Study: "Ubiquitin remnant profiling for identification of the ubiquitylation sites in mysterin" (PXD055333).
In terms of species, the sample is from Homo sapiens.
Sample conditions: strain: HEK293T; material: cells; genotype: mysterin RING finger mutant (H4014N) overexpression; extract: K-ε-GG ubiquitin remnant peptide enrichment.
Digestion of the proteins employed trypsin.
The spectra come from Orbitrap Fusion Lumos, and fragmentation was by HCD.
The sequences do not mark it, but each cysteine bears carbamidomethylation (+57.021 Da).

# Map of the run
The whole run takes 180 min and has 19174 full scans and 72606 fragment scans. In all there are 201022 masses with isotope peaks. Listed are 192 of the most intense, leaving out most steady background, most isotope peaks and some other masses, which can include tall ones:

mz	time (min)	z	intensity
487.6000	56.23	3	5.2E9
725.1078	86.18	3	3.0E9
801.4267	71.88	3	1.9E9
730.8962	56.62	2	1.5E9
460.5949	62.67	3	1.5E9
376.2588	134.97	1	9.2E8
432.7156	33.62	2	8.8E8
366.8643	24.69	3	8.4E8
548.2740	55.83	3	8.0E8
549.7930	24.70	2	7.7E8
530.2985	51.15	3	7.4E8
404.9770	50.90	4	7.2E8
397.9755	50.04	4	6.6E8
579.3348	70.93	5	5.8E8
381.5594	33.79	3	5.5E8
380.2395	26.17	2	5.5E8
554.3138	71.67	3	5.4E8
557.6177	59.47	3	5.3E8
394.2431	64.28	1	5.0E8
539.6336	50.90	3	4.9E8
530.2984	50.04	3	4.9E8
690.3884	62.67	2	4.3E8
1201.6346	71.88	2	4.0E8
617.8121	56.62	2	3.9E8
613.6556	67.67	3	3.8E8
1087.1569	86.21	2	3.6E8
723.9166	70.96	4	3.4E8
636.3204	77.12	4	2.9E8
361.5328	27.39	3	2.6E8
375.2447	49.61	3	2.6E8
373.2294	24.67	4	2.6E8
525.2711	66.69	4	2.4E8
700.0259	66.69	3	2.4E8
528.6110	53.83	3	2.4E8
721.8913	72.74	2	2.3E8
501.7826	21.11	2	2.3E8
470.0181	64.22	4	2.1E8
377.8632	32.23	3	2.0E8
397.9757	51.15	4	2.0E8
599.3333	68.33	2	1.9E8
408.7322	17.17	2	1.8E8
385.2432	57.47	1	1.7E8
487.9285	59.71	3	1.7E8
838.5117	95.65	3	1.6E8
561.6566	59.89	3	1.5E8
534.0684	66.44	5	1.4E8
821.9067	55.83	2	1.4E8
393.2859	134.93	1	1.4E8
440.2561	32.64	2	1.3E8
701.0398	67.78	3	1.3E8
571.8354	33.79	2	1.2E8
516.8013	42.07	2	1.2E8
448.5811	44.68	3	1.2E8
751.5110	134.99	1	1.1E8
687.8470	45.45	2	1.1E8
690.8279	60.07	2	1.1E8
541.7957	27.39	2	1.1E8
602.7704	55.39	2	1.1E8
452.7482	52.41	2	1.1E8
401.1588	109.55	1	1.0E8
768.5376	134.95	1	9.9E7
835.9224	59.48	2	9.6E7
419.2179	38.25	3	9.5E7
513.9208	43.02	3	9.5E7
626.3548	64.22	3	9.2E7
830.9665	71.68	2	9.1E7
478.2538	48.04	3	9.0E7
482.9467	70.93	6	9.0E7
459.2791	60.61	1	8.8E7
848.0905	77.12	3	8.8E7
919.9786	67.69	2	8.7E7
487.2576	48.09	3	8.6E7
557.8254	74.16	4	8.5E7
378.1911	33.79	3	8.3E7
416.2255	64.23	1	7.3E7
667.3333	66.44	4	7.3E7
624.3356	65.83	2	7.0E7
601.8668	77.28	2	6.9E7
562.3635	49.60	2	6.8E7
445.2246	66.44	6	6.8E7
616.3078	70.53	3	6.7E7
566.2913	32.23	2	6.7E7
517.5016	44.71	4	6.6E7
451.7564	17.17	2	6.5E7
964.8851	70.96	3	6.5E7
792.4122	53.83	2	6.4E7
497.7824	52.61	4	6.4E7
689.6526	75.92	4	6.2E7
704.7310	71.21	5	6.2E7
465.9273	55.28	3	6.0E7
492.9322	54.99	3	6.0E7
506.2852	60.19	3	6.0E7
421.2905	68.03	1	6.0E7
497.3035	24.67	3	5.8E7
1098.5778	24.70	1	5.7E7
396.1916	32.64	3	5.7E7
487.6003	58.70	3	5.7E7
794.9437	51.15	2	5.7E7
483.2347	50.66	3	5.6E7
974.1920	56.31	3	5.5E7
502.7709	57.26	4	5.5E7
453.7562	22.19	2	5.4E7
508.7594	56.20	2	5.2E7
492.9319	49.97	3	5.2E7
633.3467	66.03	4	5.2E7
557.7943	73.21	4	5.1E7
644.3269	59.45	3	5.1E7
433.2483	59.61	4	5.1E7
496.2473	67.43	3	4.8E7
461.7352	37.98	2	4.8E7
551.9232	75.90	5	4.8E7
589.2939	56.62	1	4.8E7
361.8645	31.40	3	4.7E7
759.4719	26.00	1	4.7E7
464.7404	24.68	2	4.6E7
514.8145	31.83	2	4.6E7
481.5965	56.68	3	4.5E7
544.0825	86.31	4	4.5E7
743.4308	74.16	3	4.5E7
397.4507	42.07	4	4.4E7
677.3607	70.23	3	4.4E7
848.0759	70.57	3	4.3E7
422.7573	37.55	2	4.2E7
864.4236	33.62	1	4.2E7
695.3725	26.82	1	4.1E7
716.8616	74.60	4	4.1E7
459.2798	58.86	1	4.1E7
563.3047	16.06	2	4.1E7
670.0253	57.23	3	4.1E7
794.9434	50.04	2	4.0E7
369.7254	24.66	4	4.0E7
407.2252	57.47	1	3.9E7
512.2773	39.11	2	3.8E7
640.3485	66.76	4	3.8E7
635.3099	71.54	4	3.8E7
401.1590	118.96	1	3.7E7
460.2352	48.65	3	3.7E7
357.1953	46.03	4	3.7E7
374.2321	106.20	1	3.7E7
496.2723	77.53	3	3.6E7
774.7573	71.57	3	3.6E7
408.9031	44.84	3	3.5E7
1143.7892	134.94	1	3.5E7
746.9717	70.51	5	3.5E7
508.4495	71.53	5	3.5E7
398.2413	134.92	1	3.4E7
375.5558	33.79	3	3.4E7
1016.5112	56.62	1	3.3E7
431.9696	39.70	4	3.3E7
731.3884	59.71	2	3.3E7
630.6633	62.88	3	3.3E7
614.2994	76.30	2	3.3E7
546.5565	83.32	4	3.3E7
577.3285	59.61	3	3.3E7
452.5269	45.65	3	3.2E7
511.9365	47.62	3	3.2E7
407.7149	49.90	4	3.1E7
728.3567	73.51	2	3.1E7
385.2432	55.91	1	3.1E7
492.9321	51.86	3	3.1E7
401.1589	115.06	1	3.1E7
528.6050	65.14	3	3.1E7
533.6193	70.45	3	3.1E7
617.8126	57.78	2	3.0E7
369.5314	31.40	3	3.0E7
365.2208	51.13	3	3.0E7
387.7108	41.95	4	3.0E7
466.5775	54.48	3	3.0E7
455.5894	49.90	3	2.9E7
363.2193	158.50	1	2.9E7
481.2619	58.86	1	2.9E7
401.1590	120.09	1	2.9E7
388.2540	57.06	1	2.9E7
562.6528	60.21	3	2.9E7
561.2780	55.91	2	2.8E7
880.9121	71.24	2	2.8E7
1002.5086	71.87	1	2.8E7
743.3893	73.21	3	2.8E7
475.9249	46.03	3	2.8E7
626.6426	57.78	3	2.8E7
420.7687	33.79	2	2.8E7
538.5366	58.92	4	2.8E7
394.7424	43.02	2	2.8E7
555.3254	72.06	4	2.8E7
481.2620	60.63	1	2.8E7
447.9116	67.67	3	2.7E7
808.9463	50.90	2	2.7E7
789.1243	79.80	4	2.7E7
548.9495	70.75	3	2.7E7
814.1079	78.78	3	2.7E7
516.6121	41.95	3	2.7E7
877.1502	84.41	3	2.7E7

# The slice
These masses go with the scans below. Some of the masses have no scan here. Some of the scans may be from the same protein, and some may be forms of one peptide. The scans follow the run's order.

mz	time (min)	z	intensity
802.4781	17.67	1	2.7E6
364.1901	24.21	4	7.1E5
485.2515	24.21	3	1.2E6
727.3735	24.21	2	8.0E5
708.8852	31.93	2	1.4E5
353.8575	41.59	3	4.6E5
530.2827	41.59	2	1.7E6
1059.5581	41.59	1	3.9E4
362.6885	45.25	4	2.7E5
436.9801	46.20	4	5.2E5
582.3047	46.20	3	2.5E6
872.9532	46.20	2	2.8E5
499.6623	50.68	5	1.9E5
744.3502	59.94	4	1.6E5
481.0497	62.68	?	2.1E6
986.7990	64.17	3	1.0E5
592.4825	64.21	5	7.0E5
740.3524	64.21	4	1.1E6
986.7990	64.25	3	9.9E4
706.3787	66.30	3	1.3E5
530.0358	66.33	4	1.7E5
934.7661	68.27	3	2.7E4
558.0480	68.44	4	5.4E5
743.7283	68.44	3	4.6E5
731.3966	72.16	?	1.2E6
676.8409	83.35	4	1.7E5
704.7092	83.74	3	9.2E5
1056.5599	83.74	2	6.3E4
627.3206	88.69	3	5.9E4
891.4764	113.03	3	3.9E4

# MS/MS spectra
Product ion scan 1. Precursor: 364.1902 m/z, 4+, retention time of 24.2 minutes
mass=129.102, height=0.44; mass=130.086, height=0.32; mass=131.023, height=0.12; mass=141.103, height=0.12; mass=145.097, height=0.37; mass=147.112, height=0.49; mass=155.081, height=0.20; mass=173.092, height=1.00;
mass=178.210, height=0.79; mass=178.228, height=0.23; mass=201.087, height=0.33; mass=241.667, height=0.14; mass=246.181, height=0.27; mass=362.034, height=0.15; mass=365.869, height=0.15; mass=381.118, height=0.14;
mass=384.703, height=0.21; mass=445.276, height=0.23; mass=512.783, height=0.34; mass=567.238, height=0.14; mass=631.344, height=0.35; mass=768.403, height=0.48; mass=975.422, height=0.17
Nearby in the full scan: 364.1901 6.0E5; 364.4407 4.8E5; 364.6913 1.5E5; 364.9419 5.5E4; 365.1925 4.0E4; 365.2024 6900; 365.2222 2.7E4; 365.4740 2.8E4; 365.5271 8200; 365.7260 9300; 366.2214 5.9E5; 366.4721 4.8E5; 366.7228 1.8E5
Candidates, best first:
1. AETAAK[GG]HGEAQVK | 0.99
From: Phosphoglycerate mutase 1 (PGAM1, P18669) (or a close relative)
Assigned peaks:
mass=129.102, height=0.44 [y1-H2O]; mass=130.086, height=0.32 [y1-NH3]; mass=131.023, height=0.12 [none]; mass=141.103, height=0.12 [none]; mass=145.097, height=0.37 [none]; mass=147.112, height=0.49 [y1]; mass=155.081, height=0.20 [none]; mass=173.092, height=1.00 [a2];
mass=178.210, height=0.79 [none]; mass=178.228, height=0.23 [none]; mass=201.087, height=0.33 [b2]; mass=241.667, height=0.14 [none]; mass=246.181, height=0.27 [y2]; mass=362.034, height=0.15 [none]; mass=365.869, height=0.15 [none]; mass=381.118, height=0.14 [none];
mass=384.703, height=0.21 [y7^2]; mass=445.276, height=0.23 [y4]; mass=512.783, height=0.34 [none]; mass=567.238, height=0.14 [none]; mass=631.344, height=0.35 [y6]; mass=768.403, height=0.48 [y7]; mass=975.422, height=0.17 [none]

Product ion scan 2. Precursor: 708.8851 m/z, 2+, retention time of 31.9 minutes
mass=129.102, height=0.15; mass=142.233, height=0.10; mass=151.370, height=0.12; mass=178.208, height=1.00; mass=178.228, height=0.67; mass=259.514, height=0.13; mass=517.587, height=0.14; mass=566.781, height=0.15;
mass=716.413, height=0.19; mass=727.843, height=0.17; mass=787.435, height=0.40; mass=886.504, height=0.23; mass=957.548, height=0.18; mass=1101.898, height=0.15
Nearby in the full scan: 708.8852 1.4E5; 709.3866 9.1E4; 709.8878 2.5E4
Candidates, best first:
1. KAMEAVAAQGK[GG]AK | 0.80
2. KAMEAVAAQGKAK[GG] | 0.10
Positional isomers that this scan does not fully resolve.
From: Phosphoglycerate mutase 1 (PGAM1, P18669) (or a close relative)
Assigned peaks, assuming the first:
mass=129.102, height=0.15 [y1-H2O]; mass=142.233, height=0.10 [none]; mass=151.370, height=0.12 [none]; mass=178.208, height=1.00 [none]; mass=178.228, height=0.67 [none]; mass=259.514, height=0.13 [none]; mass=517.587, height=0.14 [none]; mass=566.781, height=0.15 [none];
mass=716.413, height=0.19 [y6]; mass=727.843, height=0.17 [none]; mass=787.435, height=0.40 [y7]; mass=886.504, height=0.23 [y8]; mass=957.548, height=0.18 [y9]; mass=1101.898, height=0.15 [none]

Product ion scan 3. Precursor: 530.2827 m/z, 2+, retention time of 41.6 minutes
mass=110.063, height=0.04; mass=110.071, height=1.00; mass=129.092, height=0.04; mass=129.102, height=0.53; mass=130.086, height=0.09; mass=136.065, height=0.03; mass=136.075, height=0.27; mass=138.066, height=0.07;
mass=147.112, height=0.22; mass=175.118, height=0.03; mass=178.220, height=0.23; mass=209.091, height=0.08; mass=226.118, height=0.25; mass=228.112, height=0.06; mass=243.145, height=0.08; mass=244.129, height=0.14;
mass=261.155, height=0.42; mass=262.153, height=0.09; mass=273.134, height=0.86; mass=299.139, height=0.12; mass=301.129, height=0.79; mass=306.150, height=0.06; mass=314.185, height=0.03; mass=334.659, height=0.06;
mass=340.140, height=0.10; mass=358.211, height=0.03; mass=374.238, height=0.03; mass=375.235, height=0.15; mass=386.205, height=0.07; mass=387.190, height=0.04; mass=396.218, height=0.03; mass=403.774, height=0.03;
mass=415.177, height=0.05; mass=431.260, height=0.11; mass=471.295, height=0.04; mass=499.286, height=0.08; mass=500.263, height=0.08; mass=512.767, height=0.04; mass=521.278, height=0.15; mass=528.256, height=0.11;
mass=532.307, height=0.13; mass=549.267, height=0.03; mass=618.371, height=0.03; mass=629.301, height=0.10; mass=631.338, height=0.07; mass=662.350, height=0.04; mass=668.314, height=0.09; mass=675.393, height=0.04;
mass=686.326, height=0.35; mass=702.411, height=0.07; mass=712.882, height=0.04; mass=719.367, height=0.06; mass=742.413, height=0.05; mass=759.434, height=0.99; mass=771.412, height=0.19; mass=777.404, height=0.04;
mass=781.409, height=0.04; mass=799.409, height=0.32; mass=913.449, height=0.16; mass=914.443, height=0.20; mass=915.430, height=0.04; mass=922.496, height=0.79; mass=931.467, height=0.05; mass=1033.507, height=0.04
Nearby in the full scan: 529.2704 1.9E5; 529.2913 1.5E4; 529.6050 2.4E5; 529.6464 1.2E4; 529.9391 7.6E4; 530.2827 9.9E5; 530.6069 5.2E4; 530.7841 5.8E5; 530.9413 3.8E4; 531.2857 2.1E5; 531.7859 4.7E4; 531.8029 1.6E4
Candidates, best first:
1. HYGGLTGLNK | 0.99
From: Phosphoglycerate mutase 1 (PGAM1, P18669) (or a close relative)
Assigned peaks:
mass=110.063, height=0.04 [none]; mass=110.071, height=1.00 [imm H]; mass=129.092, height=0.04 [none]; mass=129.102, height=0.53 [y1-H2O]; mass=130.086, height=0.09 [y1-NH3]; mass=136.065, height=0.03 [none]; mass=136.075, height=0.27 [imm Y]; mass=138.066, height=0.07 [none];
mass=147.112, height=0.22 [y1]; mass=175.118, height=0.03 [none]; mass=178.220, height=0.23 [none]; mass=209.091, height=0.08 [none]; mass=226.118, height=0.25 [none]; mass=228.112, height=0.06 [none]; mass=243.145, height=0.08 [y2-H2O]; mass=244.129, height=0.14 [y2-NH3];
mass=261.155, height=0.42 [y2]; mass=262.153, height=0.09 [none]; mass=273.134, height=0.86 [a2]; mass=299.139, height=0.12 [none]; mass=301.129, height=0.79 [b2]; mass=306.150, height=0.06 [b6-H2O^2]; mass=314.185, height=0.03 [none]; mass=334.659, height=0.06 [b7-H2O^2];
mass=340.140, height=0.10 [b3-H2O]; mass=358.211, height=0.03 [none]; mass=374.238, height=0.03 [y3]; mass=375.235, height=0.15 [none]; mass=386.205, height=0.07 [internal TGLN]; mass=387.190, height=0.04 [none]; mass=396.218, height=0.03 [none]; mass=403.774, height=0.03 [none];
mass=415.177, height=0.05 [none]; mass=431.260, height=0.11 [y4]; mass=471.295, height=0.04 [none]; mass=499.286, height=0.08 [none]; mass=500.263, height=0.08 [a5]; mass=512.767, height=0.04 [none]; mass=521.278, height=0.15 [precursor-H2O^2]; mass=528.256, height=0.11 [b5];
mass=532.307, height=0.13 [y5]; mass=549.267, height=0.03 [none]; mass=618.371, height=0.03 [none]; mass=629.301, height=0.10 [b6]; mass=631.338, height=0.07 [none]; mass=662.350, height=0.04 [none]; mass=668.314, height=0.09 [b7-H2O]; mass=675.393, height=0.04 [none];
mass=686.326, height=0.35 [b7]; mass=702.411, height=0.07 [y7]; mass=712.882, height=0.04 [none]; mass=719.367, height=0.06 [none]; mass=742.413, height=0.05 [y8-NH3]; mass=759.434, height=0.99 [y8]; mass=771.412, height=0.19 [a8]; mass=777.404, height=0.04 [none];
mass=781.409, height=0.04 [none]; mass=799.409, height=0.32 [b8]; mass=913.449, height=0.16 [b9]; mass=914.443, height=0.20 [none]; mass=915.430, height=0.04 [none]; mass=922.496, height=0.79 [y9]; mass=931.467, height=0.05 [none]; mass=1033.507, height=0.04 [none]

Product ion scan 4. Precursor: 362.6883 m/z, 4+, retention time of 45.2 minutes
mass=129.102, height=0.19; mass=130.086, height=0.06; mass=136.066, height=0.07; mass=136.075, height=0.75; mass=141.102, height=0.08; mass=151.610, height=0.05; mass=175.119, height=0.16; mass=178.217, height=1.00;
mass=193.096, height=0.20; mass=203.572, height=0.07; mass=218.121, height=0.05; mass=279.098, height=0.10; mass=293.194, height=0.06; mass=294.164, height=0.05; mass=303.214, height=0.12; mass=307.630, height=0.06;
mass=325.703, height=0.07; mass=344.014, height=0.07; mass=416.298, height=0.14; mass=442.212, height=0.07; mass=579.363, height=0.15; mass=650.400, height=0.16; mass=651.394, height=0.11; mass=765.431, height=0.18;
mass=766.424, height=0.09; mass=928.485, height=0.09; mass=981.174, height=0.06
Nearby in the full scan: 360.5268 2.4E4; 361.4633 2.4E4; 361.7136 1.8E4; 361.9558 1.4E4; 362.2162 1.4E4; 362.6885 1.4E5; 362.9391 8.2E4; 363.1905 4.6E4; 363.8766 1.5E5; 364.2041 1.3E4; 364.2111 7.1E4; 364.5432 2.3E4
Candidates, best first:
1. GK[GG]GYYDAYLKR | 0.99
From: 5-formyltetrahydrofolate cyclo-ligase (MTHFS, P49914)
Assigned peaks:
mass=129.102, height=0.19 [none]; mass=130.086, height=0.06 [none]; mass=136.066, height=0.07 [none]; mass=136.075, height=0.75 [imm Y]; mass=141.102, height=0.08 [none]; mass=151.610, height=0.05 [none]; mass=175.119, height=0.16 [y1]; mass=178.217, height=1.00 [none];
mass=193.096, height=0.20 [none]; mass=203.572, height=0.07 [none]; mass=218.121, height=0.05 [none]; mass=279.098, height=0.10 [internal YD]; mass=293.194, height=0.06 [none]; mass=294.164, height=0.05 [none]; mass=303.214, height=0.12 [y2]; mass=307.630, height=0.06 [none];
mass=325.703, height=0.07 [y5^2]; mass=344.014, height=0.07 [none]; mass=416.298, height=0.14 [y3]; mass=442.212, height=0.07 [none]; mass=579.363, height=0.15 [y4]; mass=650.400, height=0.16 [y5]; mass=651.394, height=0.11 [none]; mass=765.431, height=0.18 [y6];
mass=766.424, height=0.09 [none]; mass=928.485, height=0.09 [y7]; mass=981.174, height=0.06 [none]

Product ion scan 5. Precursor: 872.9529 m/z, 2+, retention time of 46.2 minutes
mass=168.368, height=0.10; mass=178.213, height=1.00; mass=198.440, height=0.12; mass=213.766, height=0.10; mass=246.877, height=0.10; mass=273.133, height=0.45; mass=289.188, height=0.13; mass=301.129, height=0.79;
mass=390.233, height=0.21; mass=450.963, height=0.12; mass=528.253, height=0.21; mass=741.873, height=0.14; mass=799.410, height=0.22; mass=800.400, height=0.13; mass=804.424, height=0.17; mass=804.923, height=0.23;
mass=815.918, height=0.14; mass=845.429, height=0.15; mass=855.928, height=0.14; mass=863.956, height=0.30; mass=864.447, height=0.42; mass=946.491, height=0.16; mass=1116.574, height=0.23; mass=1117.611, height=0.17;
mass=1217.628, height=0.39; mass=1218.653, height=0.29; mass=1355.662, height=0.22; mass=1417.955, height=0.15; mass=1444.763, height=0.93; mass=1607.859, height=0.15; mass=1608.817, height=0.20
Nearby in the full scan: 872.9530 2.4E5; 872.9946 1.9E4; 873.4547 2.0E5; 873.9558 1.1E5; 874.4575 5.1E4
Compared with scan 3, the neutral mass is about 685.34 Da heavier. Shared peaks include scan 3's b2, b5 and b8. Moved by the same mass: that scan's y2 to 946.491 (y8 here), y5 to 1217.628 (y11 here), y8 to 1444.763 (y14 here), y9 to 1607.859 (y15 here).
Candidates, best first:
1. HYGGLTGLNK[GG]AETAAK | 0.90
From: Phosphoglycerate mutase 1 (PGAM1, P18669) (or a close relative)
Assigned peaks:
mass=168.368, height=0.10 [none]; mass=178.213, height=1.00 [none]; mass=198.440, height=0.12 [none]; mass=213.766, height=0.10 [none]; mass=246.877, height=0.10 [none]; mass=273.133, height=0.45 [a2]; mass=289.188, height=0.13 [y3]; mass=301.129, height=0.79 [b2];
mass=390.233, height=0.21 [y4]; mass=450.963, height=0.12 [none]; mass=528.253, height=0.21 [b5]; mass=741.873, height=0.14 [none]; mass=799.410, height=0.22 [b8]; mass=800.400, height=0.13 [none]; mass=804.424, height=0.17 [y15^2]; mass=804.923, height=0.23 [y15^2+i];
mass=815.918, height=0.14 [none]; mass=845.429, height=0.15 [none]; mass=855.928, height=0.14 [none]; mass=863.956, height=0.30 [precursor-H2O^2]; mass=864.447, height=0.42 [precursor-NH3^2]; mass=946.491, height=0.16 [y8]; mass=1116.574, height=0.23 [none]; mass=1117.611, height=0.17 [none];
mass=1217.628, height=0.39 [y11]; mass=1218.653, height=0.29 [none]; mass=1355.662, height=0.22 [b12]; mass=1417.955, height=0.15 [none]; mass=1444.763, height=0.93 [y14]; mass=1607.859, height=0.15 [y15]; mass=1608.817, height=0.20 [none]

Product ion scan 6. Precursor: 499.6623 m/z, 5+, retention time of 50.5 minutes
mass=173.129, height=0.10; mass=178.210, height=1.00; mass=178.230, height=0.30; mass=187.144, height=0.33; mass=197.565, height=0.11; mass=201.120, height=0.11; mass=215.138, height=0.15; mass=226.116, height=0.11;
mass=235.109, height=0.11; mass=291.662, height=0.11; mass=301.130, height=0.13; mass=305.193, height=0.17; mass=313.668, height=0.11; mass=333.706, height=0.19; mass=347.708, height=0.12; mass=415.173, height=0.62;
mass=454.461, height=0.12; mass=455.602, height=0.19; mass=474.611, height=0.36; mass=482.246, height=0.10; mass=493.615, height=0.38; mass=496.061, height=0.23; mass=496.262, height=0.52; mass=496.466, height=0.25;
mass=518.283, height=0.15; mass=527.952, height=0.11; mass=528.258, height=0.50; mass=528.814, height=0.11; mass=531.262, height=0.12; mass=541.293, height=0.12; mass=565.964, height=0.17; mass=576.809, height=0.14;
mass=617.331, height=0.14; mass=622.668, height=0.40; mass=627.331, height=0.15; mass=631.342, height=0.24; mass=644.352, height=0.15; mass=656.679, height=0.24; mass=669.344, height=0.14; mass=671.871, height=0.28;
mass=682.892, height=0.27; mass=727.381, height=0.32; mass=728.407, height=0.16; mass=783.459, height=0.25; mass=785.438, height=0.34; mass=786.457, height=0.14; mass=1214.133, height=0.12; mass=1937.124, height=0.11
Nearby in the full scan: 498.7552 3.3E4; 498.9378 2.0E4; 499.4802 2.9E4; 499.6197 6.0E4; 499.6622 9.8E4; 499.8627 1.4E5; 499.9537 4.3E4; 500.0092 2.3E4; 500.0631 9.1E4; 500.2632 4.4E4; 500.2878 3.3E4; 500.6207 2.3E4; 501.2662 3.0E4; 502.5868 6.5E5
Candidates, best first:
1. HYGGLTGLNKAETAAK[GG]HGEAQVK | 0.90
2. HYGGLTGLNKAETAAKHGEAQVK[GG] | 0.10
Positional isomers that this scan does not fully resolve.
From: Phosphoglycerate mutase 1 (PGAM1, P18669) (or a close relative)
Assigned peaks, assuming the first:
mass=173.129, height=0.10 [none]; mass=178.210, height=1.00 [none]; mass=178.230, height=0.30 [none]; mass=187.144, height=0.33 [none]; mass=197.565, height=0.11 [none]; mass=201.120, height=0.11 [none]; mass=215.138, height=0.15 [none]; mass=226.116, height=0.11 [none];
mass=235.109, height=0.11 [none]; mass=291.662, height=0.11 [none]; mass=301.130, height=0.13 [b2]; mass=305.193, height=0.17 [none]; mass=313.668, height=0.11 [none]; mass=333.706, height=0.19 [none]; mass=347.708, height=0.12 [none]; mass=415.173, height=0.62 [b4];
mass=454.461, height=0.12 [none]; mass=455.602, height=0.19 [none]; mass=474.611, height=0.36 [none]; mass=482.246, height=0.10 [none]; mass=493.615, height=0.38 [none]; mass=496.061, height=0.23 [precursor-H2O^5]; mass=496.262, height=0.52 [precursor-NH3^5]; mass=496.466, height=0.25 [precursor-NH3^5+i];
mass=518.283, height=0.15 [none]; mass=527.952, height=0.11 [y14^3]; mass=528.258, height=0.50 [b5]; mass=528.814, height=0.11 [none]; mass=531.262, height=0.12 [none]; mass=541.293, height=0.12 [y9^2]; mass=565.964, height=0.17 [y15^3]; mass=576.809, height=0.14 [y10^2];
mass=617.331, height=0.14 [none]; mass=622.668, height=0.40 [y17^3]; mass=627.331, height=0.15 [y11^2]; mass=631.342, height=0.24 [y6]; mass=644.352, height=0.15 [none]; mass=656.679, height=0.24 [none]; mass=669.344, height=0.14 [none]; mass=671.871, height=0.28 [none];
mass=682.892, height=0.27 [none]; mass=727.381, height=0.32 [y13^2]; mass=728.407, height=0.16 [none]; mass=783.459, height=0.25 [none]; mass=785.438, height=0.34 [none]; mass=786.457, height=0.14 [none]; mass=1214.133, height=0.12 [none]; mass=1937.124, height=0.11 [none]

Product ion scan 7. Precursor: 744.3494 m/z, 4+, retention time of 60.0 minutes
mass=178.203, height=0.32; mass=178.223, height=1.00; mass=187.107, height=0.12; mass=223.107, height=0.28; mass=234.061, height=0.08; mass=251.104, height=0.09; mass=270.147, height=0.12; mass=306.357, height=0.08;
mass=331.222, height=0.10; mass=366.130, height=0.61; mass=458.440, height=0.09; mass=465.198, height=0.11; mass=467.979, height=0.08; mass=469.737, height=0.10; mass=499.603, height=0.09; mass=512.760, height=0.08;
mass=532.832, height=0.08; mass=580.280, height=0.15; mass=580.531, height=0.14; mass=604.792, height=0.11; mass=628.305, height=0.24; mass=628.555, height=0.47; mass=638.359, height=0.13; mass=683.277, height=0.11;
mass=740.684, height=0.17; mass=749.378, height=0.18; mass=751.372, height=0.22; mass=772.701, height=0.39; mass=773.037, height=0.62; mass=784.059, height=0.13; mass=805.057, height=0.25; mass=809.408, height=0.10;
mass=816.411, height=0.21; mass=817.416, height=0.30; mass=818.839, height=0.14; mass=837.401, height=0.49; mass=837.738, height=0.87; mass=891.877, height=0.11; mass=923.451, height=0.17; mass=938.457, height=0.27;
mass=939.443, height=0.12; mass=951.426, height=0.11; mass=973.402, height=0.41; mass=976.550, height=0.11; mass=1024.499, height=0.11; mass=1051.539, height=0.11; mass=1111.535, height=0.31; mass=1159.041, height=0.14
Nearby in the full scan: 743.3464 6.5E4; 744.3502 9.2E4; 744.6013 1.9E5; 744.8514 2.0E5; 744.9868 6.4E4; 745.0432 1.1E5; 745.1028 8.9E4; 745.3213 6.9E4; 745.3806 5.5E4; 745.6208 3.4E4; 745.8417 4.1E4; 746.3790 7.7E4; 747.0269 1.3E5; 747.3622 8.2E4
Candidates, best first:
1. SYDVPPPPM[Oxidation]EPDHPFYSNISK[GG]DRR | 0.90
From: Phosphoglycerate mutase 1 (PGAM1, P18669) (or a close relative)
Assigned peaks:
mass=178.203, height=0.32 [none]; mass=178.223, height=1.00 [none]; mass=187.107, height=0.12 [none]; mass=223.107, height=0.28 [a2]; mass=234.061, height=0.08 [none]; mass=251.104, height=0.09 [b2]; mass=270.147, height=0.12 [none]; mass=306.357, height=0.08 [none];
mass=331.222, height=0.10 [y2]; mass=366.130, height=0.61 [b3]; mass=458.440, height=0.09 [none]; mass=465.198, height=0.11 [b4]; mass=467.979, height=0.08 [none]; mass=469.737, height=0.10 [none]; mass=499.603, height=0.09 [none]; mass=512.760, height=0.08 [none];
mass=532.832, height=0.08 [none]; mass=580.280, height=0.15 [none]; mass=580.531, height=0.14 [none]; mass=604.792, height=0.11 [none]; mass=628.305, height=0.24 [none]; mass=628.555, height=0.47 [none]; mass=638.359, height=0.13 [none]; mass=683.277, height=0.11 [internal PPM[Oxidation]EPD];
mass=740.684, height=0.17 [none]; mass=749.378, height=0.18 [none]; mass=751.372, height=0.22 [none]; mass=772.701, height=0.39 [y18^3]; mass=773.037, height=0.62 [y18^3+i]; mass=784.059, height=0.13 [none]; mass=805.057, height=0.25 [y19^3]; mass=809.408, height=0.10 [none];
mass=816.411, height=0.21 [none]; mass=817.416, height=0.30 [y12^2]; mass=818.839, height=0.14 [none]; mass=837.401, height=0.49 [y20^3]; mass=837.738, height=0.87 [y20^3+i]; mass=891.877, height=0.11 [none]; mass=923.451, height=0.17 [y14^2]; mass=938.457, height=0.27 [none];
mass=939.443, height=0.12 [none]; mass=951.426, height=0.11 [none]; mass=973.402, height=0.41 [none]; mass=976.550, height=0.11 [none]; mass=1024.499, height=0.11 [none]; mass=1051.539, height=0.11 [none]; mass=1111.535, height=0.31 [none]; mass=1159.041, height=0.14 [none]

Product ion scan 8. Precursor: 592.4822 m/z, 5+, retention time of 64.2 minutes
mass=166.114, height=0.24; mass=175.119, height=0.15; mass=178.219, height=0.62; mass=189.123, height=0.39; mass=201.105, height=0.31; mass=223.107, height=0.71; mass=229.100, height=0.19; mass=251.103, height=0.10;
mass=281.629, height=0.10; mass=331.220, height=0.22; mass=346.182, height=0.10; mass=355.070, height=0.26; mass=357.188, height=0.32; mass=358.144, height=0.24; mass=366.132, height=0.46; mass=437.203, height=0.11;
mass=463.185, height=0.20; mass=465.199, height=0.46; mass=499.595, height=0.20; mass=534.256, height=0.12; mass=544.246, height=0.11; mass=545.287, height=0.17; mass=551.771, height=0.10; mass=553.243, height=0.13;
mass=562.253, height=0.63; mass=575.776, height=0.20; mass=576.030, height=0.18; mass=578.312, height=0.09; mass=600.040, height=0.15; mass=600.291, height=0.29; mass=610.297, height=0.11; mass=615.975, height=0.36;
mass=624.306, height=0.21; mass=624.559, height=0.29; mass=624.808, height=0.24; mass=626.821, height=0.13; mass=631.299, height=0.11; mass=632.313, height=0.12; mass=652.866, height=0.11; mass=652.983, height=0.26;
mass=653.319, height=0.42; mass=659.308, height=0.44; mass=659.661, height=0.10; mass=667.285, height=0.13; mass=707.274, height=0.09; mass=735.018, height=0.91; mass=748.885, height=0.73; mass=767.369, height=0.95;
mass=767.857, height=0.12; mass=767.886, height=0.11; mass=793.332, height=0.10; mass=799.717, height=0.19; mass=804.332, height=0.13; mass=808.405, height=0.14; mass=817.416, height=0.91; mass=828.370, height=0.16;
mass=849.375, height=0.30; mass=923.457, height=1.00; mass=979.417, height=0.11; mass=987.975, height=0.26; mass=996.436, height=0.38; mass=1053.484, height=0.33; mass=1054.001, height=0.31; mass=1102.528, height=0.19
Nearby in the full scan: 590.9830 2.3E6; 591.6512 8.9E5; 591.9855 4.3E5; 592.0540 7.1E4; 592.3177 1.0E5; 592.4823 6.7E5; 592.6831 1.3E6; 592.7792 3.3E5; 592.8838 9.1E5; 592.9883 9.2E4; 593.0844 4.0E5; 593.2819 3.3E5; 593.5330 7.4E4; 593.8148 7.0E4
Relative to scan 7, the neutral mass is about 15.99 Da lighter. Shared peaks include scan 7's b2, b3, b4, y2, y12^2 and y14^2. Moved by the same mass, divided by the ion's charge: scan 7's y18^3 to 767.369, y19^3 to 799.717.
Candidates, best first:
1. SYDVPPPPMEPDHPFYSNISK[GG]DRR | 0.99
From: Phosphoglycerate mutase 1 (PGAM1, P18669) (or a close relative)
Assigned peaks:
mass=166.114, height=0.24 [y2^2]; mass=175.119, height=0.15 [y1]; mass=178.219, height=0.62 [none]; mass=189.123, height=0.39 [none]; mass=201.105, height=0.31 [internal PM-CO]; mass=223.107, height=0.71 [a2]; mass=229.100, height=0.19 [internal PM]; mass=251.103, height=0.10 [b2];
mass=281.629, height=0.10 [none]; mass=331.220, height=0.22 [y2]; mass=346.182, height=0.10 [none]; mass=355.070, height=0.26 [none]; mass=357.188, height=0.32 [none]; mass=358.144, height=0.24 [internal PME]; mass=366.132, height=0.46 [b3]; mass=437.203, height=0.11 [a4];
mass=463.185, height=0.20 [none]; mass=465.199, height=0.46 [b4]; mass=499.595, height=0.20 [y11^3]; mass=534.256, height=0.12 [a5]; mass=544.246, height=0.11 [b5-H2O]; mass=545.287, height=0.17 [y8^2]; mass=551.771, height=0.10 [none]; mass=553.243, height=0.13 [none];
mass=562.253, height=0.63 [b5]; mass=575.776, height=0.20 [none]; mass=576.030, height=0.18 [none]; mass=578.312, height=0.09 [none]; mass=600.040, height=0.15 [none]; mass=600.291, height=0.29 [none]; mass=610.297, height=0.11 [none]; mass=615.975, height=0.36 [y14^3];
mass=624.306, height=0.21 [none]; mass=624.559, height=0.29 [none]; mass=624.808, height=0.24 [none]; mass=626.821, height=0.13 [y9^2]; mass=631.299, height=0.11 [none]; mass=632.313, height=0.12 [none]; mass=652.866, height=0.11 [none]; mass=652.983, height=0.26 [none];
mass=653.319, height=0.42 [none]; mass=659.308, height=0.44 [b6]; mass=659.661, height=0.10 [none]; mass=667.285, height=0.13 [none]; mass=707.274, height=0.09 [none]; mass=735.018, height=0.91 [y17^3]; mass=748.885, height=0.73 [y11^2]; mass=767.369, height=0.95 [y18^3];
mass=767.857, height=0.12 [none]; mass=767.886, height=0.11 [none]; mass=793.332, height=0.10 [none]; mass=799.717, height=0.19 [y19^3]; mass=804.332, height=0.13 [none]; mass=808.405, height=0.14 [y12-H2O^2]; mass=817.416, height=0.91 [y12^2]; mass=828.370, height=0.16 [none];
mass=849.375, height=0.30 [none]; mass=923.457, height=1.00 [y14^2]; mass=979.417, height=0.11 [none]; mass=987.975, height=0.26 [y15^2]; mass=996.436, height=0.38 [none]; mass=1053.484, height=0.33 [y16^2]; mass=1054.001, height=0.31 [none]; mass=1102.528, height=0.19 [none]

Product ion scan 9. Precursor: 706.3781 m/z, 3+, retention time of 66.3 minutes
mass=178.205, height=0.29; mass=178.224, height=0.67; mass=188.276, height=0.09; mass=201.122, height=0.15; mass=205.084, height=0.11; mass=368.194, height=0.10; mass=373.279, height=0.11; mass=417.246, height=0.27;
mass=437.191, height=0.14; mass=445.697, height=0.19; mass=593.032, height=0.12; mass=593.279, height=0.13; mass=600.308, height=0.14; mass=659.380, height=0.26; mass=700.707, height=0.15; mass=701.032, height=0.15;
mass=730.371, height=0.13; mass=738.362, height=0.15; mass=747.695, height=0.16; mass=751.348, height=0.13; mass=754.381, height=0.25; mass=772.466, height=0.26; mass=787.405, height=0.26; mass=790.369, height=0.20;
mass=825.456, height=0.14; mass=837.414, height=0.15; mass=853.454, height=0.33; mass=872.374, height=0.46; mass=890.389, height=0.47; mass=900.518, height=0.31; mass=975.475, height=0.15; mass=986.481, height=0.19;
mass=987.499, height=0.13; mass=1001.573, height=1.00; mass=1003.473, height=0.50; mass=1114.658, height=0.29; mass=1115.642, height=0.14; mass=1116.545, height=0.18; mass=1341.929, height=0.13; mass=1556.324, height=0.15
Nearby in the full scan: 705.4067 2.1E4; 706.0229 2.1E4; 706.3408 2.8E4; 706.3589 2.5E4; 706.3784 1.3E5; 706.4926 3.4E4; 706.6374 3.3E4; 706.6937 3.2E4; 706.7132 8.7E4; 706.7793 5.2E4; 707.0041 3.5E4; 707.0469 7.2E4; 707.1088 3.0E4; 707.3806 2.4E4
Candidates, best first:
1. SRDEETATIITQLK[GG]LER | 0.90
From: Centrosomal protein of 128 kDa (CEP128, Q6ZU80)
Assigned peaks:
mass=178.205, height=0.29 [none]; mass=178.224, height=0.67 [none]; mass=188.276, height=0.09 [none]; mass=201.122, height=0.15 [none]; mass=205.084, height=0.11 [none]; mass=368.194, height=0.10 [none]; mass=373.279, height=0.11 [none]; mass=417.246, height=0.27 [y3];
mass=437.191, height=0.14 [b8-NH3^2]; mass=445.697, height=0.19 [b8^2]; mass=593.032, height=0.12 [none]; mass=593.279, height=0.13 [none]; mass=600.308, height=0.14 [b11-H2O^2]; mass=659.380, height=0.26 [y4]; mass=700.707, height=0.15 [precursor-NH3^3]; mass=701.032, height=0.15 [none];
mass=730.371, height=0.13 [none]; mass=738.362, height=0.15 [none]; mass=747.695, height=0.16 [none]; mass=751.348, height=0.13 [none]; mass=754.381, height=0.25 [none]; mass=772.466, height=0.26 [y5]; mass=787.405, height=0.26 [none]; mass=790.369, height=0.20 [none];
mass=825.456, height=0.14 [none]; mass=837.414, height=0.15 [none]; mass=853.454, height=0.33 [none]; mass=872.374, height=0.46 [b8-H2O]; mass=890.389, height=0.47 [b8]; mass=900.518, height=0.31 [y6]; mass=975.475, height=0.15 [a9]; mass=986.481, height=0.19 [none];
mass=987.499, height=0.13 [none]; mass=1001.573, height=1.00 [y7]; mass=1003.473, height=0.50 [b9]; mass=1114.658, height=0.29 [y8]; mass=1115.642, height=0.14 [none]; mass=1116.545, height=0.18 [b10]; mass=1341.929, height=0.13 [none]; mass=1556.324, height=0.15 [none]

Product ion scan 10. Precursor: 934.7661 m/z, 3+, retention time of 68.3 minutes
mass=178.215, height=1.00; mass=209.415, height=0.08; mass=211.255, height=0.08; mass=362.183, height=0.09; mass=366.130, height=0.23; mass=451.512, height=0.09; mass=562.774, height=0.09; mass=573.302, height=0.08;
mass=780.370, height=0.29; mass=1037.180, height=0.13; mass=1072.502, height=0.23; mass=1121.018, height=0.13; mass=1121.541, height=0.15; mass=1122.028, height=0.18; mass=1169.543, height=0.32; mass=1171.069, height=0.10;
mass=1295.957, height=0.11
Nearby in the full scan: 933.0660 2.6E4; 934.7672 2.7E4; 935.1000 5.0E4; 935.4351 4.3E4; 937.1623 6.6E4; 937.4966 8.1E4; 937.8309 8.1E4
Candidates, best first:
1. SYDVPPPPMEPDHPFYSNISK[GG]DR | 0.60
From: Phosphoglycerate mutase 1 (PGAM1, P18669) (or a close relative), if the peptide is right
Assigned peaks:
mass=178.215, height=1.00 [none]; mass=209.415, height=0.08 [none]; mass=211.255, height=0.08 [none]; mass=362.183, height=0.09 [none]; mass=366.130, height=0.23 [b3]; mass=451.512, height=0.09 [none]; mass=562.774, height=0.09 [none]; mass=573.302, height=0.08 [none];
mass=780.370, height=0.29 [none]; mass=1037.180, height=0.13 [none]; mass=1072.502, height=0.23 [y17^2]; mass=1121.018, height=0.13 [y18^2]; mass=1121.541, height=0.15 [none]; mass=1122.028, height=0.18 [none]; mass=1169.543, height=0.32 [y19^2]; mass=1171.069, height=0.10 [none];
mass=1295.957, height=0.11 [none]

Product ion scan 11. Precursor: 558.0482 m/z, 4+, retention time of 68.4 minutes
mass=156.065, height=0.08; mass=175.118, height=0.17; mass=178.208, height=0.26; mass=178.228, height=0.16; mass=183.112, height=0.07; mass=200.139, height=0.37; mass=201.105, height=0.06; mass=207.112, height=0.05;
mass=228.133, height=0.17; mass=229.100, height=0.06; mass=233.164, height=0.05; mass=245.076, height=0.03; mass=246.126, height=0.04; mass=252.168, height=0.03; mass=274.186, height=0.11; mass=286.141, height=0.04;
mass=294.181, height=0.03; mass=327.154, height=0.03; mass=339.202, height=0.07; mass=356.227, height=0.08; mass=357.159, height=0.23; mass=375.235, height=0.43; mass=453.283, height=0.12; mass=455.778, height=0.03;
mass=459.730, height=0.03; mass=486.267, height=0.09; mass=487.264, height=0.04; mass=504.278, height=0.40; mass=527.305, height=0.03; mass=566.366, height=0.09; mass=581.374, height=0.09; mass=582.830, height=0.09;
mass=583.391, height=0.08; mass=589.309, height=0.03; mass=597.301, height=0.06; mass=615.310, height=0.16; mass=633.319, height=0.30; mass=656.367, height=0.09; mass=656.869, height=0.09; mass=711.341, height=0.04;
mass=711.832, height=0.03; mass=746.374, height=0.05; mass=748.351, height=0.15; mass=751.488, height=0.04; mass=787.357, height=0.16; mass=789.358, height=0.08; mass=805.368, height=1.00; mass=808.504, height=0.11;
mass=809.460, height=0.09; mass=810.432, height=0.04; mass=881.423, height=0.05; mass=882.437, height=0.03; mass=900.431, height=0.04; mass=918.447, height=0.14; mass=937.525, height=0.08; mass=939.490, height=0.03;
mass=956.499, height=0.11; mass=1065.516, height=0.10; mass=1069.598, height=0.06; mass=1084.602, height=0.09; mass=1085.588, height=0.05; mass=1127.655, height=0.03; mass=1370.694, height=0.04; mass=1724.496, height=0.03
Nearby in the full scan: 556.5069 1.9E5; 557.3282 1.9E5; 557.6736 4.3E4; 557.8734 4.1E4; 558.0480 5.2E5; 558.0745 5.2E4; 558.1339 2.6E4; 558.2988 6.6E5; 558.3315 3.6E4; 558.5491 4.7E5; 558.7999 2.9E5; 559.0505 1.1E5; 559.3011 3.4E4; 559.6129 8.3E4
Candidates, best first:
1. NLKPIK[GG]PMQFLGDEETVR | 0.99
From: Phosphoglycerate mutase 1 (PGAM1, P18669)
Assigned peaks:
mass=156.065, height=0.08 [none]; mass=175.118, height=0.17 [y1]; mass=178.208, height=0.26 [none]; mass=178.228, height=0.16 [none]; mass=183.112, height=0.07 [none]; mass=200.139, height=0.37 [a2]; mass=201.105, height=0.06 [internal PM-CO]; mass=207.112, height=0.05 [none];
mass=228.133, height=0.17 [b2]; mass=229.100, height=0.06 [internal PM]; mass=233.164, height=0.05 [none]; mass=245.076, height=0.03 [internal DE]; mass=246.126, height=0.04 [none]; mass=252.168, height=0.03 [none]; mass=274.186, height=0.11 [y2]; mass=286.141, height=0.04 [internal LGD];
mass=294.181, height=0.03 [none]; mass=327.154, height=0.03 [none]; mass=339.202, height=0.07 [b3-NH3]; mass=356.227, height=0.08 [b3]; mass=357.159, height=0.23 [internal PMQ]; mass=375.235, height=0.43 [y3]; mass=453.283, height=0.12 [b4]; mass=455.778, height=0.03 [none];
mass=459.730, height=0.03 [y8^2]; mass=486.267, height=0.09 [y4-H2O]; mass=487.264, height=0.04 [none]; mass=504.278, height=0.40 [y4]; mass=527.305, height=0.03 [none]; mass=566.366, height=0.09 [b5]; mass=581.374, height=0.09 [internal KPIK[GG]]; mass=582.830, height=0.09 [b9^2];
mass=583.391, height=0.08 [none]; mass=589.309, height=0.03 [none]; mass=597.301, height=0.06 [none]; mass=615.310, height=0.16 [y5-H2O]; mass=633.319, height=0.30 [y5]; mass=656.367, height=0.09 [b10^2]; mass=656.869, height=0.09 [b10^2+i]; mass=711.341, height=0.04 [y12^2];
mass=711.832, height=0.03 [none]; mass=746.374, height=0.05 [none]; mass=748.351, height=0.15 [y6]; mass=751.488, height=0.04 [none]; mass=787.357, height=0.16 [y7-H2O]; mass=789.358, height=0.08 [none]; mass=805.368, height=1.00 [y7]; mass=808.504, height=0.11 [b6];
mass=809.460, height=0.09 [none]; mass=810.432, height=0.04 [none]; mass=881.423, height=0.05 [none]; mass=882.437, height=0.03 [none]; mass=900.431, height=0.04 [y8-H2O]; mass=918.447, height=0.14 [y8]; mass=937.525, height=0.08 [none]; mass=939.490, height=0.03 [none];
mass=956.499, height=0.11 [none]; mass=1065.516, height=0.10 [y9]; mass=1069.598, height=0.06 [none]; mass=1084.602, height=0.09 [none]; mass=1085.588, height=0.05 [none]; mass=1127.655, height=0.03 [none]; mass=1370.694, height=0.04 [none]; mass=1724.496, height=0.03 [none]

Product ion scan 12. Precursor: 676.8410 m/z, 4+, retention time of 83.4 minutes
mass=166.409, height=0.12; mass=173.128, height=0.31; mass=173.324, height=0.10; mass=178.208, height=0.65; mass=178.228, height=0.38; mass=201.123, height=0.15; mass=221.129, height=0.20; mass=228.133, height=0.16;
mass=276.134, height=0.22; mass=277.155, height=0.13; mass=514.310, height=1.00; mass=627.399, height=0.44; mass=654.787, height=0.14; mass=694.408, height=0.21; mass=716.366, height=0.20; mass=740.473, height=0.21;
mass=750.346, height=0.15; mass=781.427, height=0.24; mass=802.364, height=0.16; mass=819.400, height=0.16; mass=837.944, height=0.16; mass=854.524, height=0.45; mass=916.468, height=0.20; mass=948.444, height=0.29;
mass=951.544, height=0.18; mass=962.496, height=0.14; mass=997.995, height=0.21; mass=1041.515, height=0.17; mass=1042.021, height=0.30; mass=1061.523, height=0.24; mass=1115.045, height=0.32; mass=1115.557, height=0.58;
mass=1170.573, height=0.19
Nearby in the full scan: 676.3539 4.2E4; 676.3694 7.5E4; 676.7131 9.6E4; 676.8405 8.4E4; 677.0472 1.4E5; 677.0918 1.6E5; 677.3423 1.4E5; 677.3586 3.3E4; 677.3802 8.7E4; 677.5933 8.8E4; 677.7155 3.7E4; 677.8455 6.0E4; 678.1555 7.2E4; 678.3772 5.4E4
Candidates, best first:
1. VTFQFSYGTK[GG]ETSYGLSFFKPR | 0.90
From: Sorting and assembly machinery component 50 homolog (SAMM50, Q9Y512)
Assigned peaks:
mass=166.409, height=0.12 [none]; mass=173.128, height=0.31 [a2]; mass=173.324, height=0.10 [none]; mass=178.208, height=0.65 [none]; mass=178.228, height=0.38 [none]; mass=201.123, height=0.15 [b2]; mass=221.129, height=0.20 [none]; mass=228.133, height=0.16 [none];
mass=276.134, height=0.22 [none]; mass=277.155, height=0.13 [none]; mass=514.310, height=1.00 [none]; mass=627.399, height=0.44 [none]; mass=654.787, height=0.14 [none]; mass=694.408, height=0.21 [y5]; mass=716.366, height=0.20 [y12^2]; mass=740.473, height=0.21 [none];
mass=750.346, height=0.15 [none]; mass=781.427, height=0.24 [y6]; mass=802.364, height=0.16 [none]; mass=819.400, height=0.16 [none]; mass=837.944, height=0.16 [none]; mass=854.524, height=0.45 [none]; mass=916.468, height=0.20 [y15^2]; mass=948.444, height=0.29 [none];
mass=951.544, height=0.18 [y8]; mass=962.496, height=0.14 [none]; mass=997.995, height=0.21 [y16^2]; mass=1041.515, height=0.17 [y17^2]; mass=1042.021, height=0.30 [y17^2+i]; mass=1061.523, height=0.24 [none]; mass=1115.045, height=0.32 [y18^2]; mass=1115.557, height=0.58 [none];
mass=1170.573, height=0.19 [y19-NH3^2]

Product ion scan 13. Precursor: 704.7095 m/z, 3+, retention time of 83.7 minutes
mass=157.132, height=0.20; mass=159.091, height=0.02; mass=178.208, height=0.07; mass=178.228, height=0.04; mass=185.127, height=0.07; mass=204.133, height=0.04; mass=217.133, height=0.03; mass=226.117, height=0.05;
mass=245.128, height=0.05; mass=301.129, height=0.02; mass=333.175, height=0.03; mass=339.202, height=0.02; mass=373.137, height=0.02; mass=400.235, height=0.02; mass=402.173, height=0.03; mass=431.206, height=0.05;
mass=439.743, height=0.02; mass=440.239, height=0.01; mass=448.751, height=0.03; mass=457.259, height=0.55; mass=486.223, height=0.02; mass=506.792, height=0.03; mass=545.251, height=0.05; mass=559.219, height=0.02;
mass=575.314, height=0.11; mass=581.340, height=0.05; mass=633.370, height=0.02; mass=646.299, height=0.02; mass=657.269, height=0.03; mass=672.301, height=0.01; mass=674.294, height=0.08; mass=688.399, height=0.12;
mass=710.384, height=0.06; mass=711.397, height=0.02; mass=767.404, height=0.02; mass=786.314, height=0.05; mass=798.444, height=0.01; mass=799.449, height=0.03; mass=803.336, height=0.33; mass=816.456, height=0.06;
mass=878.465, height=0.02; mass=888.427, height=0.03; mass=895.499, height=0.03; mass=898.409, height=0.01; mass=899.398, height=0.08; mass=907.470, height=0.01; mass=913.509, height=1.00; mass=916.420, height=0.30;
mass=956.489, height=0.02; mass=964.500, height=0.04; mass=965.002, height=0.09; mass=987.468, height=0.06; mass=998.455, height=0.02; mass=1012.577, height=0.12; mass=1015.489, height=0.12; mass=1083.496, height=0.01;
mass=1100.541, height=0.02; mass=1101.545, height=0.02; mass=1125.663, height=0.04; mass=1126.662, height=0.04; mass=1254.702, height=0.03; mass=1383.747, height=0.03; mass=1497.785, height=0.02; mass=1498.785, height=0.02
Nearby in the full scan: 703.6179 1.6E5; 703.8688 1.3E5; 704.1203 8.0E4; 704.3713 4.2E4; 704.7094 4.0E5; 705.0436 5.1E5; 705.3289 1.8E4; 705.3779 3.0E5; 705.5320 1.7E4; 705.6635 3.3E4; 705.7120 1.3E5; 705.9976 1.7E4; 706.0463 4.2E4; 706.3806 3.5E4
Candidates, best first:
1. ALPFWNEEIVPQIK[GG]EGK | 0.99
From: Phosphoglycerate mutase 1 (PGAM1, P18669) (or a close relative)
Assigned peaks:
mass=157.132, height=0.20 [a2]; mass=159.091, height=0.02 [imm W]; mass=178.208, height=0.07 [none]; mass=178.228, height=0.04 [none]; mass=185.127, height=0.07 [b2]; mass=204.133, height=0.04 [y2]; mass=217.133, height=0.03 [internal PF-CO]; mass=226.117, height=0.05 [internal PQ];
mass=245.128, height=0.05 [internal PF]; mass=301.129, height=0.02 [internal WN]; mass=333.175, height=0.03 [y3]; mass=339.202, height=0.02 [internal PQI]; mass=373.137, height=0.02 [internal NEE]; mass=400.235, height=0.02 [none]; mass=402.173, height=0.03 [none]; mass=431.206, height=0.05 [internal PFW];
mass=439.743, height=0.02 [none]; mass=440.239, height=0.01 [none]; mass=448.751, height=0.03 [none]; mass=457.259, height=0.55 [y7^2]; mass=486.223, height=0.02 [none]; mass=506.792, height=0.03 [y8^2]; mass=545.251, height=0.05 [internal PFWN]; mass=559.219, height=0.02 [none];
mass=575.314, height=0.11 [y4]; mass=581.340, height=0.05 [internal PQIK[GG]]; mass=633.370, height=0.02 [none]; mass=646.299, height=0.02 [none]; mass=657.269, height=0.03 [none]; mass=672.301, height=0.01 [none]; mass=674.294, height=0.08 [internal PFWNE]; mass=688.399, height=0.12 [y5];
mass=710.384, height=0.06 [internal PQIK[GG]E]; mass=711.397, height=0.02 [none]; mass=767.404, height=0.02 [internal PQIK[GG]EG]; mass=786.314, height=0.05 [none]; mass=798.444, height=0.01 [y6-H2O]; mass=799.449, height=0.03 [none]; mass=803.336, height=0.33 [internal PFWNEE]; mass=816.456, height=0.06 [y6];
mass=878.465, height=0.02 [none]; mass=888.427, height=0.03 [none]; mass=895.499, height=0.03 [y7-H2O]; mass=898.409, height=0.01 [none]; mass=899.398, height=0.08 [none]; mass=907.470, height=0.01 [none]; mass=913.509, height=1.00 [y7]; mass=916.420, height=0.30 [none];
mass=956.489, height=0.02 [none]; mass=964.500, height=0.04 [y15^2]; mass=965.002, height=0.09 [none]; mass=987.468, height=0.06 [none]; mass=998.455, height=0.02 [none]; mass=1012.577, height=0.12 [y8]; mass=1015.489, height=0.12 [none]; mass=1083.496, height=0.01 [none];
mass=1100.541, height=0.02 [b9]; mass=1101.545, height=0.02 [b9+i]; mass=1125.663, height=0.04 [y9]; mass=1126.662, height=0.04 [y9+i]; mass=1254.702, height=0.03 [y10]; mass=1383.747, height=0.03 [y11]; mass=1497.785, height=0.02 [y12]; mass=1498.785, height=0.02 [y12+i]

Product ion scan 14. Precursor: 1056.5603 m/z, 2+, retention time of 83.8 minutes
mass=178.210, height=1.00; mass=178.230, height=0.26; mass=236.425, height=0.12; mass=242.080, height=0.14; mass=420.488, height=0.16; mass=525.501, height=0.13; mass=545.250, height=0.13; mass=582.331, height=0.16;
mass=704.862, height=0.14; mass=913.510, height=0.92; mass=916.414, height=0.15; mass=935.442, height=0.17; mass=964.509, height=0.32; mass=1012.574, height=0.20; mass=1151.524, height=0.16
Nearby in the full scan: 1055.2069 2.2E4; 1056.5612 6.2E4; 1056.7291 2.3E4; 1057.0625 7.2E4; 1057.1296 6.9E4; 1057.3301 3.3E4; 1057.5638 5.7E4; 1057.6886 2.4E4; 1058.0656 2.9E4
Candidates, best first:
1. ALPFWNEEIVPQIK[GG]EGK | 0.45
2. ALPFWNEEIVPQIKEGK[GG] | 0.15
Positional isomers that this scan does not fully resolve.
From: Phosphoglycerate mutase 1 (PGAM1, P18669) (or a close relative), if the peptide is right
Assigned peaks, assuming the first:
mass=178.210, height=1.00 [none]; mass=178.230, height=0.26 [none]; mass=236.425, height=0.12 [none]; mass=242.080, height=0.14 [none]; mass=420.488, height=0.16 [none]; mass=525.501, height=0.13 [none]; mass=545.250, height=0.13 [internal PFWN]; mass=582.331, height=0.16 [none];
mass=704.862, height=0.14 [none]; mass=913.510, height=0.92 [y7]; mass=916.414, height=0.15 [none]; mass=935.442, height=0.17 [none]; mass=964.509, height=0.32 [y15^2]; mass=1012.574, height=0.20 [y8]; mass=1151.524, height=0.16 [none]

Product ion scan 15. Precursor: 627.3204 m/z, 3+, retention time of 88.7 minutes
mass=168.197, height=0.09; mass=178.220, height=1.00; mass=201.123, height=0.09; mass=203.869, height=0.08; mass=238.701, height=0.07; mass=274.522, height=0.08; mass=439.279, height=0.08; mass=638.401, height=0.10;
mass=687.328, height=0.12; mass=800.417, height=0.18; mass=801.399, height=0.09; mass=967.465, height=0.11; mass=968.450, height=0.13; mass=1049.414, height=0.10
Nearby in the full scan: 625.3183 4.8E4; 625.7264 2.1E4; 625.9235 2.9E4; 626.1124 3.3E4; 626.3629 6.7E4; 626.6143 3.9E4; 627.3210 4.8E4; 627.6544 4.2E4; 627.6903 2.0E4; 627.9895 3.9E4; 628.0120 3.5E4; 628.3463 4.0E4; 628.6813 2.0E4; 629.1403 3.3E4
Candidates, best first:
1. TK[GG]DDIIICEIGDVFK | 0.60
From: Sorting and assembly machinery component 50 homolog (SAMM50, Q9Y512), if the peptide is right
Assigned peaks:
mass=168.197, height=0.09 [none]; mass=178.220, height=1.00 [none]; mass=201.123, height=0.09 [none]; mass=203.869, height=0.08 [none]; mass=238.701, height=0.07 [none]; mass=274.522, height=0.08 [none]; mass=439.279, height=0.08 [none]; mass=638.401, height=0.10 [none];
mass=687.328, height=0.12 [b5]; mass=800.417, height=0.18 [b6]; mass=801.399, height=0.09 [none]; mass=967.465, height=0.11 [y8]; mass=968.450, height=0.13 [none]; mass=1049.414, height=0.10 [none]

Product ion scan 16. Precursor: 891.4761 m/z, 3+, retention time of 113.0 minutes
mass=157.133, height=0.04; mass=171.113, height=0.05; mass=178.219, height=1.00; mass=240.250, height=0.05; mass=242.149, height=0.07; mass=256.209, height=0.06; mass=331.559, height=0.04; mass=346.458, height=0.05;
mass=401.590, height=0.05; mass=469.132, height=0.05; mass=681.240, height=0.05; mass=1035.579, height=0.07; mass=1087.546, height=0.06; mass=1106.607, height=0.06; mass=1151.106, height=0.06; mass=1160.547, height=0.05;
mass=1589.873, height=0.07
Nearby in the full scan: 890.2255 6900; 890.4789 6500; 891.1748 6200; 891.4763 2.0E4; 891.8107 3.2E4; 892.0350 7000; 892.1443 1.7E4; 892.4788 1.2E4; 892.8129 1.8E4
Candidates, best first:
1. VAAIEALNDGELQK[GG]AIDLFTDAIK | 0.60
From: Hsc70-interacting protein (ST13, P50502) (or a close relative), if the peptide is right
Assigned peaks:
mass=157.133, height=0.04 [none]; mass=171.113, height=0.05 [b2]; mass=178.219, height=1.00 [none]; mass=240.250, height=0.05 [none]; mass=242.149, height=0.07 [b3]; mass=256.209, height=0.06 [none]; mass=331.559, height=0.04 [none]; mass=346.458, height=0.05 [none];
mass=401.590, height=0.05 [none]; mass=469.132, height=0.05 [none]; mass=681.240, height=0.05 [none]; mass=1035.579, height=0.07 [y9]; mass=1087.546, height=0.06 [none]; mass=1106.607, height=0.06 [y10]; mass=1151.106, height=0.06 [y20-NH3^2]; mass=1160.547, height=0.05 [none];
mass=1589.873, height=0.07 [y13]

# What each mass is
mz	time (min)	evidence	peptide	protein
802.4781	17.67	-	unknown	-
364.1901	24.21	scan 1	AETAAK[GG]HGEAQVK	PGAM1 (or a close relative)
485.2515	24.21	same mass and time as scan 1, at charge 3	AETAAK[GG]HGEAQVK	PGAM1 (or a close relative)
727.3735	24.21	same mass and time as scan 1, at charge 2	AETAAK[GG]HGEAQVK	PGAM1 (or a close relative)
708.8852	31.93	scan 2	KAMEAVAAQGK[GG]AK (site uncertain)	PGAM1 (or a close relative)
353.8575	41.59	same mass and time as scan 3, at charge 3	HYGGLTGLNK	PGAM1 (or a close relative)
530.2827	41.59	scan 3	HYGGLTGLNK	PGAM1 (or a close relative)
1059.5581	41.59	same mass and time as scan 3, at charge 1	HYGGLTGLNK	PGAM1 (or a close relative)
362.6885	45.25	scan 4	GK[GG]GYYDAYLKR	MTHFS
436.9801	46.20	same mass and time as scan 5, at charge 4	HYGGLTGLNK[GG]AETAAK	PGAM1 (or a close relative)
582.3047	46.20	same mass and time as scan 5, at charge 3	HYGGLTGLNK[GG]AETAAK	PGAM1 (or a close relative)
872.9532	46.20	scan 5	HYGGLTGLNK[GG]AETAAK	PGAM1 (or a close relative)
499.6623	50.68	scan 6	HYGGLTGLNKAETAAK[GG]HGEAQVK (site uncertain)	PGAM1 (or a close relative)
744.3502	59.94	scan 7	SYDVPPPPM[Oxidation]EPDHPFYSNISK[GG]DRR	PGAM1 (or a close relative)
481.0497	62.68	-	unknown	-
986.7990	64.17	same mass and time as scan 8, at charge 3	SYDVPPPPMEPDHPFYSNISK[GG]DRR	PGAM1 (or a close relative)
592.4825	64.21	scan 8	SYDVPPPPMEPDHPFYSNISK[GG]DRR	PGAM1 (or a close relative)
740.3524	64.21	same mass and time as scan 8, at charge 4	SYDVPPPPMEPDHPFYSNISK[GG]DRR	PGAM1 (or a close relative)
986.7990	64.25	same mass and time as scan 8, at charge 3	SYDVPPPPMEPDHPFYSNISK[GG]DRR	PGAM1 (or a close relative)
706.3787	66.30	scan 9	SRDEETATIITQLK[GG]LER	CEP128
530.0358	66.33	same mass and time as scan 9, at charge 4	SRDEETATIITQLK[GG]LER	CEP128
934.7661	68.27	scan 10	SYDVPPPPMEPDHPFYSNISK[GG]DR (uncertain)	PGAM1 (or a close relative), if the peptide is right
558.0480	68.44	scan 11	NLKPIK[GG]PMQFLGDEETVR	PGAM1
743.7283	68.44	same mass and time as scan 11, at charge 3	NLKPIK[GG]PMQFLGDEETVR	PGAM1
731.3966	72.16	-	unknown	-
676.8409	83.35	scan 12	VTFQFSYGTK[GG]ETSYGLSFFKPR	SAMM50
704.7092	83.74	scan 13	ALPFWNEEIVPQIK[GG]EGK	PGAM1 (or a close relative)
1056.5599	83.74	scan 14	ALPFWNEEIVPQIK[GG]EGK (only a guess)	PGAM1 (or a close relative), if the peptide is right
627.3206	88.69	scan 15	TK[GG]DDIIICEIGDVFK (uncertain)	SAMM50, if the peptide is right
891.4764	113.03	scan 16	VAAIEALNDGELQK[GG]AIDLFTDAIK (uncertain)	ST13 (or a close relative), if the peptide is right

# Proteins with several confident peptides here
- Scans 1, 2, 3, 5, 6, 7, 8, 11 and 13: 8 peptides of Phosphoglycerate mutase 1 (PGAM1, P18669). These scans cover residues 91-113, 118-141, 163-179 and 223-253 of its 254 residues. 7 of the peptides could also come from a close relative. Scans 10 and 14 may belong here too.